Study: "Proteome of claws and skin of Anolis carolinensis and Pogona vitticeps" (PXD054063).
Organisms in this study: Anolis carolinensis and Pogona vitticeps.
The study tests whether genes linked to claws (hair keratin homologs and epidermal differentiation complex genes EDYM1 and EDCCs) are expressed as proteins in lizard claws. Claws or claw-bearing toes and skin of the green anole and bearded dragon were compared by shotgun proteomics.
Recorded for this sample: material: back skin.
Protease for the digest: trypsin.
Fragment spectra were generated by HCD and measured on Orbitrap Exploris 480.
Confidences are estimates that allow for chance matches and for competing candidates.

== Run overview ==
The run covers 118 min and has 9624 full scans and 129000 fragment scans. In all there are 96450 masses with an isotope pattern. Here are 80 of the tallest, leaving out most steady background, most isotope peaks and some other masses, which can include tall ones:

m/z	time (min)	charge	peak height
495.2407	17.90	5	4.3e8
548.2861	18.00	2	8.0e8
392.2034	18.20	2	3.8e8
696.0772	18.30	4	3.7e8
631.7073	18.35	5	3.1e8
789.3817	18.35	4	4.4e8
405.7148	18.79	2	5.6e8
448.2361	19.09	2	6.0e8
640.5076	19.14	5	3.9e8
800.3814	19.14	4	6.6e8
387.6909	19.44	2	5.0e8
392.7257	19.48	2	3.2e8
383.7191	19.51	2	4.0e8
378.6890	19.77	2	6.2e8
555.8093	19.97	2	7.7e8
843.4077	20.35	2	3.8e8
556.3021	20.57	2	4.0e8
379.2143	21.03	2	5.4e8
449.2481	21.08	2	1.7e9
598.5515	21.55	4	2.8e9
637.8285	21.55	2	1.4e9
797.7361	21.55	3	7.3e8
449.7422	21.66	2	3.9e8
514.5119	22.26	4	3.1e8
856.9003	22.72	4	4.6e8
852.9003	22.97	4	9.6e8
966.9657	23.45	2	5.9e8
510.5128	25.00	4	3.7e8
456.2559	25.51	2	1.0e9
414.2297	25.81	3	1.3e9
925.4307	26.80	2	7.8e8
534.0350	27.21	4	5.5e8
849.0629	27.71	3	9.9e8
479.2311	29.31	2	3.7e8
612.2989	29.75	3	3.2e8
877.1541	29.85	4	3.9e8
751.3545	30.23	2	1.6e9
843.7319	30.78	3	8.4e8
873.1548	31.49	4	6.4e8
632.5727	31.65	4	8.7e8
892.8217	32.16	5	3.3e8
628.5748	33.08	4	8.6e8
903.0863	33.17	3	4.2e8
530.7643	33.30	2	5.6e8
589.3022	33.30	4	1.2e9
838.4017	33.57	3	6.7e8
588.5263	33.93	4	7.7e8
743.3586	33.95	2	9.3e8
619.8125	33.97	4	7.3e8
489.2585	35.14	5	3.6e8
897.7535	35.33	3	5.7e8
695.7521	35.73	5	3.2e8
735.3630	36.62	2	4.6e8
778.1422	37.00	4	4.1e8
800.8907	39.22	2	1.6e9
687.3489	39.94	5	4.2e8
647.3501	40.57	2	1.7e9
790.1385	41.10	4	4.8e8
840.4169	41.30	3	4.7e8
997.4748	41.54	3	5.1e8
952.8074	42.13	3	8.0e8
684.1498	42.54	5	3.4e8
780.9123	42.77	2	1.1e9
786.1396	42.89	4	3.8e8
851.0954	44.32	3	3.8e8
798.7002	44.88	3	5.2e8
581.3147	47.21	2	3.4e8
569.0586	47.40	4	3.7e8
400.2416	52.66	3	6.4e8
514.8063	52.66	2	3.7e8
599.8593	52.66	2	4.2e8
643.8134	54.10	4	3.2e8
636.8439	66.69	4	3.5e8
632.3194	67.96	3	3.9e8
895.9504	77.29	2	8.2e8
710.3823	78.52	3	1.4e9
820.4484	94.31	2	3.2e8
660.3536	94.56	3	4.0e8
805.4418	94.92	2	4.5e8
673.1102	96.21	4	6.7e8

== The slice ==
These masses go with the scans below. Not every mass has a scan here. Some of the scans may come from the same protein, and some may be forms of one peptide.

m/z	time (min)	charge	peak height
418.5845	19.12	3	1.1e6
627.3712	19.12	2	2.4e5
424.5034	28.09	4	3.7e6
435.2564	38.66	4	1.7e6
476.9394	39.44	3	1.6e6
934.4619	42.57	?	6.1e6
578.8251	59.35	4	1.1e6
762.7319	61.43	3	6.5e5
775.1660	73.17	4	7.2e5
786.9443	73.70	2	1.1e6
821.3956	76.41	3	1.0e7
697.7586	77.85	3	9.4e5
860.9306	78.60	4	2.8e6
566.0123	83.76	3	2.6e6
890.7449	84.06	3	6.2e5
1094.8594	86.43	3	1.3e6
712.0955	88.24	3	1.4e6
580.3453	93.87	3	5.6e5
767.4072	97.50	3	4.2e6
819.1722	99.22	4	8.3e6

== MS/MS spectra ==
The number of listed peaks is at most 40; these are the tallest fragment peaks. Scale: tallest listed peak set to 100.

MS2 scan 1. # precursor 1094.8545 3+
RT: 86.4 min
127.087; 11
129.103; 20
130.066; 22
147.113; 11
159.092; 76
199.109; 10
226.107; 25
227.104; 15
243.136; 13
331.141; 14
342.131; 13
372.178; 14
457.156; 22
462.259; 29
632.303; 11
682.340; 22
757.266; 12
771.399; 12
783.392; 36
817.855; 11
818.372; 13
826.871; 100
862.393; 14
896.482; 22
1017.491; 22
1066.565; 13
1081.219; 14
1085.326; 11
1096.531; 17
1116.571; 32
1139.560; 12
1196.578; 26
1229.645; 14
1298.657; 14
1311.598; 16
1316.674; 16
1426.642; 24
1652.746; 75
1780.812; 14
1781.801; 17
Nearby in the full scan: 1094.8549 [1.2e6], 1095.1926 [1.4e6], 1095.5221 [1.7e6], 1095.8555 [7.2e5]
Best match: LEEIKADSMVLSWGAPEDDGGGEITGYSVEK (confidence 99%)
Protein: Titin (TTN, A0ABM5EUM0)
Labelled peaks:
m/z 826.871: y16++
m/z 159.092: imm. W
m/z 1652.746: y16
m/z 783.392: y7
m/z 1116.571: b10
m/z 462.259: y4
m/z 1196.578: y12
m/z 1426.642: y14
m/z 457.156: internal PEDD
m/z 682.340: y6
m/z 896.482: y8
m/z 1017.491: b9
m/z 130.066: y2-NH3++
m/z 129.103: y1-H2O
m/z 1781.801: y18 13C
m/z 1316.674: b12
m/z 1311.598: y13
m/z 227.104: internal PE
m/z 1780.812: y18
m/z 862.393: y17++
m/z 1298.657: b12-H2O
m/z 331.141: internal SWG
m/z 1229.645: b11
m/z 372.178: b3
m/z 243.136: b2
m/z 342.131: internal PED
m/z 1139.560: y11
m/z 771.399: b14-H2O++
m/z 817.855: y16-H2O++
m/z 147.113: y1
m/z 199.109: internal PE-CO

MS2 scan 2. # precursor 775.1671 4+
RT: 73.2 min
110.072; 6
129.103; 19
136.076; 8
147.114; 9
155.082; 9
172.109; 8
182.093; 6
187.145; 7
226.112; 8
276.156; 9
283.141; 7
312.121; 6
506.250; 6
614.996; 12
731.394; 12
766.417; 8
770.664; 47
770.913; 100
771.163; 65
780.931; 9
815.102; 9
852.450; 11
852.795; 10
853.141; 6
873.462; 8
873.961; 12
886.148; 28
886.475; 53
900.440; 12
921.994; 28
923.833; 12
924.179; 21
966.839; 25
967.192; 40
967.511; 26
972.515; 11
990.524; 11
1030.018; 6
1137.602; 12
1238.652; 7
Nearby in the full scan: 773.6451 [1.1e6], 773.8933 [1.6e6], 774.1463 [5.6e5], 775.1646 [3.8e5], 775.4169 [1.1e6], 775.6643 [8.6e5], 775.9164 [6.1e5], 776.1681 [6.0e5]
Best match: QAEITIRVQDTPGQVGGPIRFTNITEEK (confidence 99%)
Protein: Titin (TTN, A0ABM5EUM0)
Labelled peaks:
m/z 770.913: precursor-NH3++++
m/z 771.163: precursor-NH3++++ 13C
m/z 886.475: y24+++ 13C
m/z 770.664: precursor-H2O++++
m/z 886.148: y24+++
m/z 921.994: y17++
m/z 966.839: y26+++
m/z 129.103: y1-H2O
m/z 923.833: y25+++
m/z 873.961: y16++ 13C
m/z 731.394: y13++
m/z 614.996: y17+++
m/z 1137.602: y9
m/z 972.515: y18++
m/z 990.524: y27+++
m/z 852.450: y23+++
m/z 147.114: y1
m/z 155.082: internal PG
m/z 276.156: y2
m/z 780.931: y14++
m/z 873.462: y16++
m/z 172.109: a2
m/z 283.141: internal PGQ
m/z 1238.652: b11-NH3
m/z 182.093: b2-H2O
m/z 312.121: b3-NH3
m/z 1030.018: y19++
m/z 506.250: y4

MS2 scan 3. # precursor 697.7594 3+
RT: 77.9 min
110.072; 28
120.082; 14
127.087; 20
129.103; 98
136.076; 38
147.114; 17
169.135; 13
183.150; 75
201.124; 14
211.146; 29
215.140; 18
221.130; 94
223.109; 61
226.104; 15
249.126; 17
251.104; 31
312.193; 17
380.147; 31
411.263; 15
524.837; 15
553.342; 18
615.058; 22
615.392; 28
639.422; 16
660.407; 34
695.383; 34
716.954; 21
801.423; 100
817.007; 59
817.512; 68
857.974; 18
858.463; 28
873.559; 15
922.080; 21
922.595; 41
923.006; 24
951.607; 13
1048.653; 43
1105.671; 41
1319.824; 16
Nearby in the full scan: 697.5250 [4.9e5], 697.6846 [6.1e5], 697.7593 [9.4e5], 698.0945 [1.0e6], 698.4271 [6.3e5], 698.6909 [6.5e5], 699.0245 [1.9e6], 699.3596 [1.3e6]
Best match: TFPITVITLGPPSKPKGPIK (confidence 99%)
Protein: Titin (TTN, A0ABM5EUM0)
Labelled peaks:
m/z 129.103: y1-H2O
m/z 221.130: a2
m/z 817.512: y16++ 13C
m/z 817.007: y16++
m/z 1048.653: y10
m/z 1105.671: y11
m/z 660.407: y13++
m/z 615.392: y18+++ 13C
m/z 615.058: y18+++
m/z 922.080: y18++
m/z 716.954: y14++
m/z 553.342: y11++
m/z 147.114: y1
m/z 249.126: b2
m/z 312.193: internal PIT
m/z 1319.824: y13
m/z 639.422: y6
m/z 411.263: internal PITV
m/z 873.559: y17++
m/z 524.837: y10++
m/z 120.082: imm. F
m/z 951.607: y9

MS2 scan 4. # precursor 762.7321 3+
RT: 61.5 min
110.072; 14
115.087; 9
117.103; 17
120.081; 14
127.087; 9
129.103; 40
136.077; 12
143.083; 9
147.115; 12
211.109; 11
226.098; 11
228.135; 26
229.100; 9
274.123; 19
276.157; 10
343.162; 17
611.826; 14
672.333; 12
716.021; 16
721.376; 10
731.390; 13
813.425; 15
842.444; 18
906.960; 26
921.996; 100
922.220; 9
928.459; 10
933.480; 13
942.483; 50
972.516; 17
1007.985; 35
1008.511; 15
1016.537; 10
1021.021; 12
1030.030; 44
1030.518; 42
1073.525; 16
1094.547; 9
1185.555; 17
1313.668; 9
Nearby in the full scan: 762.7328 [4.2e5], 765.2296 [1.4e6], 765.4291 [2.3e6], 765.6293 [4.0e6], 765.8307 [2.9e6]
Relative to scan 2, this peptide measures about 811.46 Da lighter. Shared peaks include scan 2's y1, y2, y13++, y17++, y18++ and y19++.
Best match: VQDTPGQVGGPIRFTNITEEK (confidence 90%)
Protein: Titin (TTN, A0ABM5EUM0)
Labelled peaks:
m/z 921.996: y17++
m/z 1030.030: y19++
m/z 129.103: y1-H2O
m/z 228.135: b2
m/z 972.516: y18++
m/z 343.162: b3
m/z 120.081: imm. F
m/z 731.390: y13++
m/z 147.115: y1
m/z 1021.021: y19-H2O++
m/z 211.109: b2-NH3
m/z 276.157: y2

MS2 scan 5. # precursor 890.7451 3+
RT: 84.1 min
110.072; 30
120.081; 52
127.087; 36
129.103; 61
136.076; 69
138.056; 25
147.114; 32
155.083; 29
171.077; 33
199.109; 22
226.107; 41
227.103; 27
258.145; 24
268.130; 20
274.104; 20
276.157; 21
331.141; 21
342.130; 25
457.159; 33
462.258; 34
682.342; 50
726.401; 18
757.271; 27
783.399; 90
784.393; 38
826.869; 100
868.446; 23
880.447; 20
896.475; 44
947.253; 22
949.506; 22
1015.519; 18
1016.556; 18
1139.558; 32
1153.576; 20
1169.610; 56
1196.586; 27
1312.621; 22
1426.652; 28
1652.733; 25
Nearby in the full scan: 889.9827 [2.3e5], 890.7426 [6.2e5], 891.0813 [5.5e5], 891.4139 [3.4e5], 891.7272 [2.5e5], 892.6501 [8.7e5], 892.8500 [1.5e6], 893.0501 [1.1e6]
Compared with scan 1, this peptide measures about 612.33 Da lighter. The peaks in common include that scan's y6, y7, y8, y11, y12, y14, y16 and y16++.
Best match: ADSMVLSWGAPEDDGGGEITGYSVEK (confidence 90%)
Protein: Titin (TTN, A0ABM5EUM0)
Labelled peaks:
m/z 826.869: y16++
m/z 783.399: y7
m/z 136.076: imm. Y
m/z 129.103: y1-H2O
m/z 682.342: y6
m/z 896.475: y8
m/z 462.258: y4
m/z 457.159: internal PEDD
m/z 147.114: y1
m/z 1139.558: y11
m/z 1426.652: y14
m/z 1196.586: y12
m/z 227.103: internal PE
m/z 342.130: internal PED
m/z 1652.733: y16
m/z 258.145: y2-H2O
m/z 199.109: internal PE-CO
m/z 331.141: internal SWG
m/z 276.157: y2
m/z 274.104: b3

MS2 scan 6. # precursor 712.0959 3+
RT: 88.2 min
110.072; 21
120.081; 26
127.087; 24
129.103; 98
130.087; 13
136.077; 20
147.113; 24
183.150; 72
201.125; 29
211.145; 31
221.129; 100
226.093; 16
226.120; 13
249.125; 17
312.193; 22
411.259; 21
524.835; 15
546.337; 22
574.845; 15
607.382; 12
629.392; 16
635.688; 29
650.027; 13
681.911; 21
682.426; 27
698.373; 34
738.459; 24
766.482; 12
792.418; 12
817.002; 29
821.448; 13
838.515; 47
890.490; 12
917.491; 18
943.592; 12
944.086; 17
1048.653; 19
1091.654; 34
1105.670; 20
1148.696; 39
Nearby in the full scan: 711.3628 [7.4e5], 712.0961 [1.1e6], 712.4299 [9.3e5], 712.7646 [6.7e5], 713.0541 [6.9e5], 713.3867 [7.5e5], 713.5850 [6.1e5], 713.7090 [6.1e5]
Best match: TFPITVITLGPPSKPK(carb)GPIK (confidence 35%)
Protein: Titin (TTN, A0ABM5EUM0), if the peptide is right
Labelled peaks:
m/z 221.129: a2
m/z 129.103: y1-H2O
m/z 838.515: y16++
m/z 1148.696: y11
m/z 1091.654: y10
m/z 682.426: y6
m/z 120.081: imm. F
m/z 147.113: y1
m/z 738.459: y14++
m/z 546.337: y10++
m/z 312.193: internal PIT
m/z 681.911: y13++
m/z 944.086: y18++ 13C
m/z 249.125: b2
m/z 629.392: y18+++
m/z 574.845: y11++
m/z 130.087: y1-NH3
m/z 943.592: y18++

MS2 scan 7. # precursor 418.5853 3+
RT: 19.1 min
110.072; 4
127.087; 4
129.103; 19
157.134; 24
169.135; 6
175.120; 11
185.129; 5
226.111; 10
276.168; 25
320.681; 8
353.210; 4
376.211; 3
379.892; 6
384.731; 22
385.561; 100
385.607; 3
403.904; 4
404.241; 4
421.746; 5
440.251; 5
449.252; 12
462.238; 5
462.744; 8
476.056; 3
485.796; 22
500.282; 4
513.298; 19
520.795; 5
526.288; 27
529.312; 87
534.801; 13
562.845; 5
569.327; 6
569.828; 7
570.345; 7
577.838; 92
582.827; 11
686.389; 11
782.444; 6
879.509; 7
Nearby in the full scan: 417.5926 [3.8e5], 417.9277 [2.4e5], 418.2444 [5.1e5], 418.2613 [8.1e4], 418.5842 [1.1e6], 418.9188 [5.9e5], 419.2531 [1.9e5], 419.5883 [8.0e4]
Best match: VPSKRPIAETR (confidence 99%)
Protein: Titin (TTN, A0ABM5EUM0)
Labelled peaks:
m/z 385.561: y10+++
m/z 577.838: y10++
m/z 529.312: y9++
m/z 276.168: y2
m/z 157.134: internal IA-CO
m/z 485.796: y8++
m/z 686.389: y6
m/z 175.120: y1
m/z 569.828: y10-NH3++ 13C
m/z 169.135: a2
m/z 569.327: y10-NH3++
m/z 421.746: y7++
m/z 520.795: y9-NH3++
m/z 185.129: internal IA
m/z 353.210: y9+++

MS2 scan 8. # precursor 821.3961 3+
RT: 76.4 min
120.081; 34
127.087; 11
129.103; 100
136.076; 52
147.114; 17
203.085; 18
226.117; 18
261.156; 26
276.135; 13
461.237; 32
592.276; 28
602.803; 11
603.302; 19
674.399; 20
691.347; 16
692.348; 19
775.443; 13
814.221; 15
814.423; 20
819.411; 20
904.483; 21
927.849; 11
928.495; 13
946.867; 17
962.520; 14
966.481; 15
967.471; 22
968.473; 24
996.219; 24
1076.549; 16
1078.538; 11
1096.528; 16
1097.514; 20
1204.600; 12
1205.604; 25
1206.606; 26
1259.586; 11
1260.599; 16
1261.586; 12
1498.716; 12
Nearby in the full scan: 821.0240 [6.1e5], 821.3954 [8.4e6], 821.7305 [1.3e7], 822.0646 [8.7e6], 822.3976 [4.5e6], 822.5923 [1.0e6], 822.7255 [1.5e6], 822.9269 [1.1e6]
Best match: FRVTGLTEGNEYEFQVMAENK (confidence 99%)
Protein: Titin (TTN, A0ABM5EUM0)
Labelled peaks:
m/z 129.103: y1-H2O
m/z 136.076: imm. Y
m/z 120.081: imm. F
m/z 461.237: y4
m/z 592.276: y5
m/z 261.156: y2
m/z 904.483: b8
m/z 674.399: b6
m/z 819.411: y7
m/z 147.114: y1
m/z 691.347: y6
m/z 966.481: y8
m/z 775.443: b7
m/z 1204.600: b11
m/z 602.803: b11++

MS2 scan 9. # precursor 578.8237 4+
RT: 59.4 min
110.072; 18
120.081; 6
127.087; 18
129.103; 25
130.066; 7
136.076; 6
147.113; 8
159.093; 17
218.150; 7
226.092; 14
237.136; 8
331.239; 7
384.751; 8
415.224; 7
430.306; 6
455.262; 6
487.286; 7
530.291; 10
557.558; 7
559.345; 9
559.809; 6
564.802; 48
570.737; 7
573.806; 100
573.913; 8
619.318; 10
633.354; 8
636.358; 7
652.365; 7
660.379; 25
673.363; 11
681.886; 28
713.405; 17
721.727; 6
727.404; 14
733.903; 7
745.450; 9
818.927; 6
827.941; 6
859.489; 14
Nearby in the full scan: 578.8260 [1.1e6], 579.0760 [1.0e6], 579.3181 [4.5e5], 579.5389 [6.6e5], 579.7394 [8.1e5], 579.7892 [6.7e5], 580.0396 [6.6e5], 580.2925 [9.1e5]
Best match: IRAENRYGVSPPLNSVEVIAK (confidence 99%)
Protein: Titin (TTN, A0ABM5EUM0)
Labelled peaks:
m/z 573.806: b10++
m/z 564.802: b10-H2O++
m/z 129.103: y1-H2O
m/z 127.087: b2-NH3++
m/z 859.489: y8
m/z 727.404: b13++
m/z 530.291: b9++
m/z 745.450: y7
m/z 559.345: y5
m/z 147.113: y1
m/z 415.224: b11+++
m/z 218.150: y2
m/z 331.239: y3
m/z 430.306: y4
m/z 827.941: b15++
m/z 136.076: imm. Y
m/z 818.927: b15-H2O++

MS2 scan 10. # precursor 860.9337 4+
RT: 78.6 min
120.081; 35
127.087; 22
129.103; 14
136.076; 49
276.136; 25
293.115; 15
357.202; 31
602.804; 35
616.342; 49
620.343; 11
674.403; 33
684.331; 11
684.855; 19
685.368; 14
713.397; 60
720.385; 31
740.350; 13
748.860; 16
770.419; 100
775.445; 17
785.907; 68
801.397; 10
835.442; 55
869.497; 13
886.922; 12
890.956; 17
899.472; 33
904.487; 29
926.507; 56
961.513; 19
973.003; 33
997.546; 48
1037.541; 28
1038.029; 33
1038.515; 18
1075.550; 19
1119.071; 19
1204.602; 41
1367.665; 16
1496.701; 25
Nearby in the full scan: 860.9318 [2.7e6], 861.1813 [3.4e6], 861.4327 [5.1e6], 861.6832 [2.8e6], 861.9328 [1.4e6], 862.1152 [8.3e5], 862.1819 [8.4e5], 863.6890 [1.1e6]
Against scan 8, this peptide measures about 978.54 Da heavier. Shared peaks include that scan's b6, b7, b8, b11 and b11++.
Best match: FRVTGLTEGNEYEFQVMAENKAGVGPPSGISR (confidence 99%)
Protein: Titin (TTN, A0ABM5EUM0)
Labelled peaks:
m/z 770.419: y8
m/z 785.907: y16++
m/z 713.397: y7
m/z 926.507: y10
m/z 835.442: y17++
m/z 136.076: imm. Y
m/z 616.342: y6
m/z 997.546: y11
m/z 1204.602: b11
m/z 120.081: imm. F
m/z 602.804: b11++
m/z 674.403: b6
m/z 973.003: y19++
m/z 899.472: y18++
m/z 357.202: y7++
m/z 720.385: y15++
m/z 904.487: b8
m/z 1496.701: b13
m/z 276.136: internal FQ
m/z 1075.550: b10
m/z 961.513: b9
m/z 775.445: b7
m/z 890.956: y18-NH3++
m/z 1367.665: b12
m/z 748.860: b13++
m/z 293.115: internal EY
m/z 740.350: b13-NH3++
m/z 869.497: y9
m/z 684.331: b12++
m/z 620.343: y13++

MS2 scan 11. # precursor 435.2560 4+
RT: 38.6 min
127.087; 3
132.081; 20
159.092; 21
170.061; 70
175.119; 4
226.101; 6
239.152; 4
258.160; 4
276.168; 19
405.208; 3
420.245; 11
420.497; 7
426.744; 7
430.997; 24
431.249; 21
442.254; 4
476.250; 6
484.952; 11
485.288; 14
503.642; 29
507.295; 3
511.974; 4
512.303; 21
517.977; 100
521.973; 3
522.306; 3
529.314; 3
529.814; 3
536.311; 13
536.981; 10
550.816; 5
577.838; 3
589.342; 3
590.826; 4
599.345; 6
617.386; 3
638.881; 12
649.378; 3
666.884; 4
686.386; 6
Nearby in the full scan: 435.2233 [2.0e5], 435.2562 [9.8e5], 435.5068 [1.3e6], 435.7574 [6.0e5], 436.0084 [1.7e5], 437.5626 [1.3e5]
Relative to scan 7, the neutral mass is about 484.26 Da heavier. Shared peaks include that scan's y1, y2 and y6.
Best match: WVRVPSK(carb)RPIAETR (confidence 85%)
Protein: Titin (TTN, A0ABM5EUM0)
Labelled peaks:
m/z 517.977: y13+++
m/z 430.997: precursor-NH3++++
m/z 159.092: imm. W
m/z 431.249: precursor-NH3++++ 13C
m/z 276.168: y2
m/z 485.288: y12+++ 13C
m/z 484.952: y12+++
m/z 599.345: y10++
m/z 476.250: y4
m/z 686.386: y6
m/z 550.816: y9++
m/z 442.254: b3
m/z 175.119: y1
m/z 258.160: a2
m/z 590.826: y10-NH3++
m/z 405.208: y3
m/z 522.306: b13+++ 13C
m/z 507.295: y8++
m/z 521.973: b13+++
m/z 589.342: y5

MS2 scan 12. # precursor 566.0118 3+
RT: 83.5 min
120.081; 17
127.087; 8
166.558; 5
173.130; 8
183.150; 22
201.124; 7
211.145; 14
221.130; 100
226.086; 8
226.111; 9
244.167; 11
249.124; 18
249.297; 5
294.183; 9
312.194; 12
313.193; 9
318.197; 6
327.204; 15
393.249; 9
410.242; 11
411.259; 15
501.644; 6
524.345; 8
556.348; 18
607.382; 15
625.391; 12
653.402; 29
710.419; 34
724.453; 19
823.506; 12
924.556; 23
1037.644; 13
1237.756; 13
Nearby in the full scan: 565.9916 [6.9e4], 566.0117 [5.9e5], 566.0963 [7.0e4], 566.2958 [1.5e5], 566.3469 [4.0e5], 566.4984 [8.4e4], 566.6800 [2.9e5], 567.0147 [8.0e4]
Against scan 3, the neutral mass is about 395.24 Da lighter. Recurring here: that scan's b2. Moved by the same mass, divided by the ion's charge: scan 3's y10 to 653.402 (y6 here), y11 to 710.419 (y7 here), y18++ to 724.453 (y14++ here).
Best match: TFPITVITLGPPSKPK (confidence 99%)
Protein: Titin (TTN, A0ABM5EUM0)
Labelled peaks:
m/z 221.130: a2
m/z 710.419: y7
m/z 653.402: y6
m/z 924.556: y9
m/z 183.150: internal PI-CO
m/z 724.453: y14++
m/z 556.348: y5
m/z 249.124: b2
m/z 120.081: imm. F
m/z 411.259: internal PITV
m/z 327.204: y6++
m/z 211.145: internal PI
m/z 1237.756: y12
m/z 1037.644: y10
m/z 312.194: internal PIT
m/z 823.506: y8
m/z 625.391: internal PITVIT
m/z 244.167: y2
m/z 410.242: internal PPSK
m/z 294.183: internal PIT-H2O
m/z 173.130: internal TV-CO
m/z 524.345: internal PITVI
m/z 201.124: internal TV
m/z 318.197: y6-H2O++

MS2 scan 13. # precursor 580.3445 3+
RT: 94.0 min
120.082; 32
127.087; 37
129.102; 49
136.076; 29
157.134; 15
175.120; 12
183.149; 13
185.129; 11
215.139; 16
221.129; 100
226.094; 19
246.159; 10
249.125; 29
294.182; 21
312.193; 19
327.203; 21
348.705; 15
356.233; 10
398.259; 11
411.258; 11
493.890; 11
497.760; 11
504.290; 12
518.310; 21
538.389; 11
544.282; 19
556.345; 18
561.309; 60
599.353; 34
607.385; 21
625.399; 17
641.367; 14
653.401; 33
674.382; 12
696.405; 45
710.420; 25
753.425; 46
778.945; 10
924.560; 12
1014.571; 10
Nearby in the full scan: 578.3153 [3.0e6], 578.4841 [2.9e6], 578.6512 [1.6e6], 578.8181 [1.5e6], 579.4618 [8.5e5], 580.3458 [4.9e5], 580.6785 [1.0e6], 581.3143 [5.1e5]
Best match: TFPITVITLGPPSKPK(carb) (confidence 20%); else TFPITVITLGPPSK(carb)PK (confidence 20%)
Protein: Titin (TTN, A0ABM5EUM0), if the peptide is right
Labelled peaks (best match):
m/z 221.129: a2
m/z 753.425: y7
m/z 696.405: y6
m/z 599.353: y5
m/z 120.082: imm. F
m/z 249.125: b2
m/z 294.182: internal PIT-H2O
m/z 312.193: internal PIT
m/z 348.705: y6++
m/z 641.367: b6-H2O
m/z 411.258: internal PITV

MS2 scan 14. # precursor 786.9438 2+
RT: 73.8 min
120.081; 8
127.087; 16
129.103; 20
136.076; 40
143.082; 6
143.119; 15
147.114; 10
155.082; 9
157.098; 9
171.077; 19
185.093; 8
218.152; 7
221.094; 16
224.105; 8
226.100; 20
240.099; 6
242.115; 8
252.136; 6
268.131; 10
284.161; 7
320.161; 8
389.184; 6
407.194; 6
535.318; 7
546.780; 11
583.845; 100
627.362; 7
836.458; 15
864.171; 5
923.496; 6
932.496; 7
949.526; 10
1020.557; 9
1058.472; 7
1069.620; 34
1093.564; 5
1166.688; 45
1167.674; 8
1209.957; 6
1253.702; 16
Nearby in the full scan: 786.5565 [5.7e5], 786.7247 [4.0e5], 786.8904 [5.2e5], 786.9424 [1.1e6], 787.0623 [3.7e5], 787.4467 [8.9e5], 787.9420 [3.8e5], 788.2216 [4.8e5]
Best match: YGVSPPLNSVEVIAK (confidence 90%)
Protein: Titin (TTN, A0ABM5EUM0)
Labelled peaks:
m/z 583.845: y11++
m/z 1166.688: y11
m/z 136.076: imm. Y
m/z 1069.620: y10
m/z 129.103: y1-H2O
m/z 221.094: b2
m/z 1253.702: y12
m/z 147.114: y1
m/z 157.098: internal GV
m/z 185.093: internal SP
m/z 320.161: b3
m/z 535.318: y10++
m/z 218.152: y2
m/z 284.161: internal VSP
m/z 627.362: y12++
m/z 389.184: b4-H2O
m/z 407.194: b4

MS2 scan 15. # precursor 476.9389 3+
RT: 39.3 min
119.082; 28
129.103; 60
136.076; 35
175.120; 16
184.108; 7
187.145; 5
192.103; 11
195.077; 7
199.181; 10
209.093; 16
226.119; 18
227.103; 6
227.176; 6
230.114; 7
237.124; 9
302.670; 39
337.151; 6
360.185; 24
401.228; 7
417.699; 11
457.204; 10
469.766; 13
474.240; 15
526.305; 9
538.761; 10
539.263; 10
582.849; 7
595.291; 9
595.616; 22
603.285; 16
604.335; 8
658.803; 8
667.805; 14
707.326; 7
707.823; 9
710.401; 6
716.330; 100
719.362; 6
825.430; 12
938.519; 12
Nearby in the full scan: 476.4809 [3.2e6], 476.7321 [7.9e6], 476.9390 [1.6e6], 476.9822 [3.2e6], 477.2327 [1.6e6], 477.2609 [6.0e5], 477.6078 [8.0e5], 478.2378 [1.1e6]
Best match: YTLILDNGVHRK (confidence 90%)
Protein: Titin (TTN, A0ABM5EUM0)
Labelled peaks:
m/z 129.103: y1-H2O
m/z 136.076: imm. Y
m/z 360.185: b3-H2O
m/z 469.766: y8++
m/z 938.519: y8
m/z 825.430: y7
m/z 237.124: a2
m/z 526.305: y9++
m/z 582.849: y10++
m/z 710.401: y6

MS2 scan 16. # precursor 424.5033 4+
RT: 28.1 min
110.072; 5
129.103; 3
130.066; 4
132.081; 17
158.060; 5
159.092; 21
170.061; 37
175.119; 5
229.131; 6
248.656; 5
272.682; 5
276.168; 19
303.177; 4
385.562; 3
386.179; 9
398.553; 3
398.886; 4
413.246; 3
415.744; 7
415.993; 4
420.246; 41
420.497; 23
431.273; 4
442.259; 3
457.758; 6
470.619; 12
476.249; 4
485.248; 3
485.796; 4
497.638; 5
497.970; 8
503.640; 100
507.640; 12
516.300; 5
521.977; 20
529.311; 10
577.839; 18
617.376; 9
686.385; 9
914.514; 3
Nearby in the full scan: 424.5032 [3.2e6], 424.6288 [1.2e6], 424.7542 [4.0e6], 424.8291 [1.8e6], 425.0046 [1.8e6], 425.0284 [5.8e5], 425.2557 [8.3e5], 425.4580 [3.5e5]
Against scan 11, this peptide measures about 43.01 Da lighter. Recurring here: that scan's b3, y1, y2, y4 and y6. Shifted by that mass, divided by the ion's charge: scan 11's y8++ to 485.796, y9++ to 529.311, y10++ to 577.839, y12+++ to 470.619, y13+++ to 503.640.
Best match: WVRVPSKRPIAETR (confidence 99%)
Protein: Titin (TTN, A0ABM5EUM0)
Labelled peaks:
m/z 503.640: y13+++
m/z 420.246: precursor-NH3++++
m/z 420.497: precursor-NH3++++ 13C
m/z 159.092: imm. W
m/z 276.168: y2
m/z 577.839: y10++
m/z 470.619: y12+++
m/z 529.311: y9++
m/z 686.385: y6
m/z 175.119: y1
m/z 485.796: y8++
m/z 476.249: y4
m/z 385.562: y10+++
m/z 442.259: b3

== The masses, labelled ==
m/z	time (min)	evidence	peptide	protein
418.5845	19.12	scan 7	VPSKRPIAETR	TTN
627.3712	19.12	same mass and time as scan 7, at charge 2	VPSKRPIAETR	TTN
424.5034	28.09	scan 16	WVRVPSKRPIAETR	TTN
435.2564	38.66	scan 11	WVRVPSK(carb)RPIAETR	TTN
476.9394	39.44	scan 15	YTLILDNGVHRK	TTN
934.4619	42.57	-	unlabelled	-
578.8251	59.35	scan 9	IRAENRYGVSPPLNSVEVIAK	TTN
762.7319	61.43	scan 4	VQDTPGQVGGPIRFTNITEEK	TTN
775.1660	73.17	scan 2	QAEITIRVQDTPGQVGGPIRFTNITEEK	TTN
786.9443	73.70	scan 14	YGVSPPLNSVEVIAK	TTN
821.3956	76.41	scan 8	FRVTGLTEGNEYEFQVMAENK	TTN
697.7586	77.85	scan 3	TFPITVITLGPPSKPKGPIK	TTN
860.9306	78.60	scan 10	FRVTGLTEGNEYEFQVMAENKAGVGPPSGISR	TTN
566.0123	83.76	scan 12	TFPITVITLGPPSKPK	TTN
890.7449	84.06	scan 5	ADSMVLSWGAPEDDGGGEITGYSVEK	TTN
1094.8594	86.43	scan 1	LEEIKADSMVLSWGAPEDDGGGEITGYSVEK	TTN
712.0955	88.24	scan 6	TFPITVITLGPPSKPK(carb)GPIK (only a guess)	TTN, if the peptide is right
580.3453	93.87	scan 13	TFPITVITLGPPSKPK(carb) (only a guess)	TTN, if the peptide is right
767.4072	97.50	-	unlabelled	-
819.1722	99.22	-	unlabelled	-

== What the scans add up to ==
- Scans 1, 2, 3, 4, 5, 7, 8, 9, 10, 11, 12, 14, 15 and 16: 13 peptides of Titin (TTN, A0ABM5EUM0). These scans cover residues 29707-29769, 29804-29824, 30115-30142 and 30272-30317 of its 35318 residues. Scans 6 and 13 may belong here too.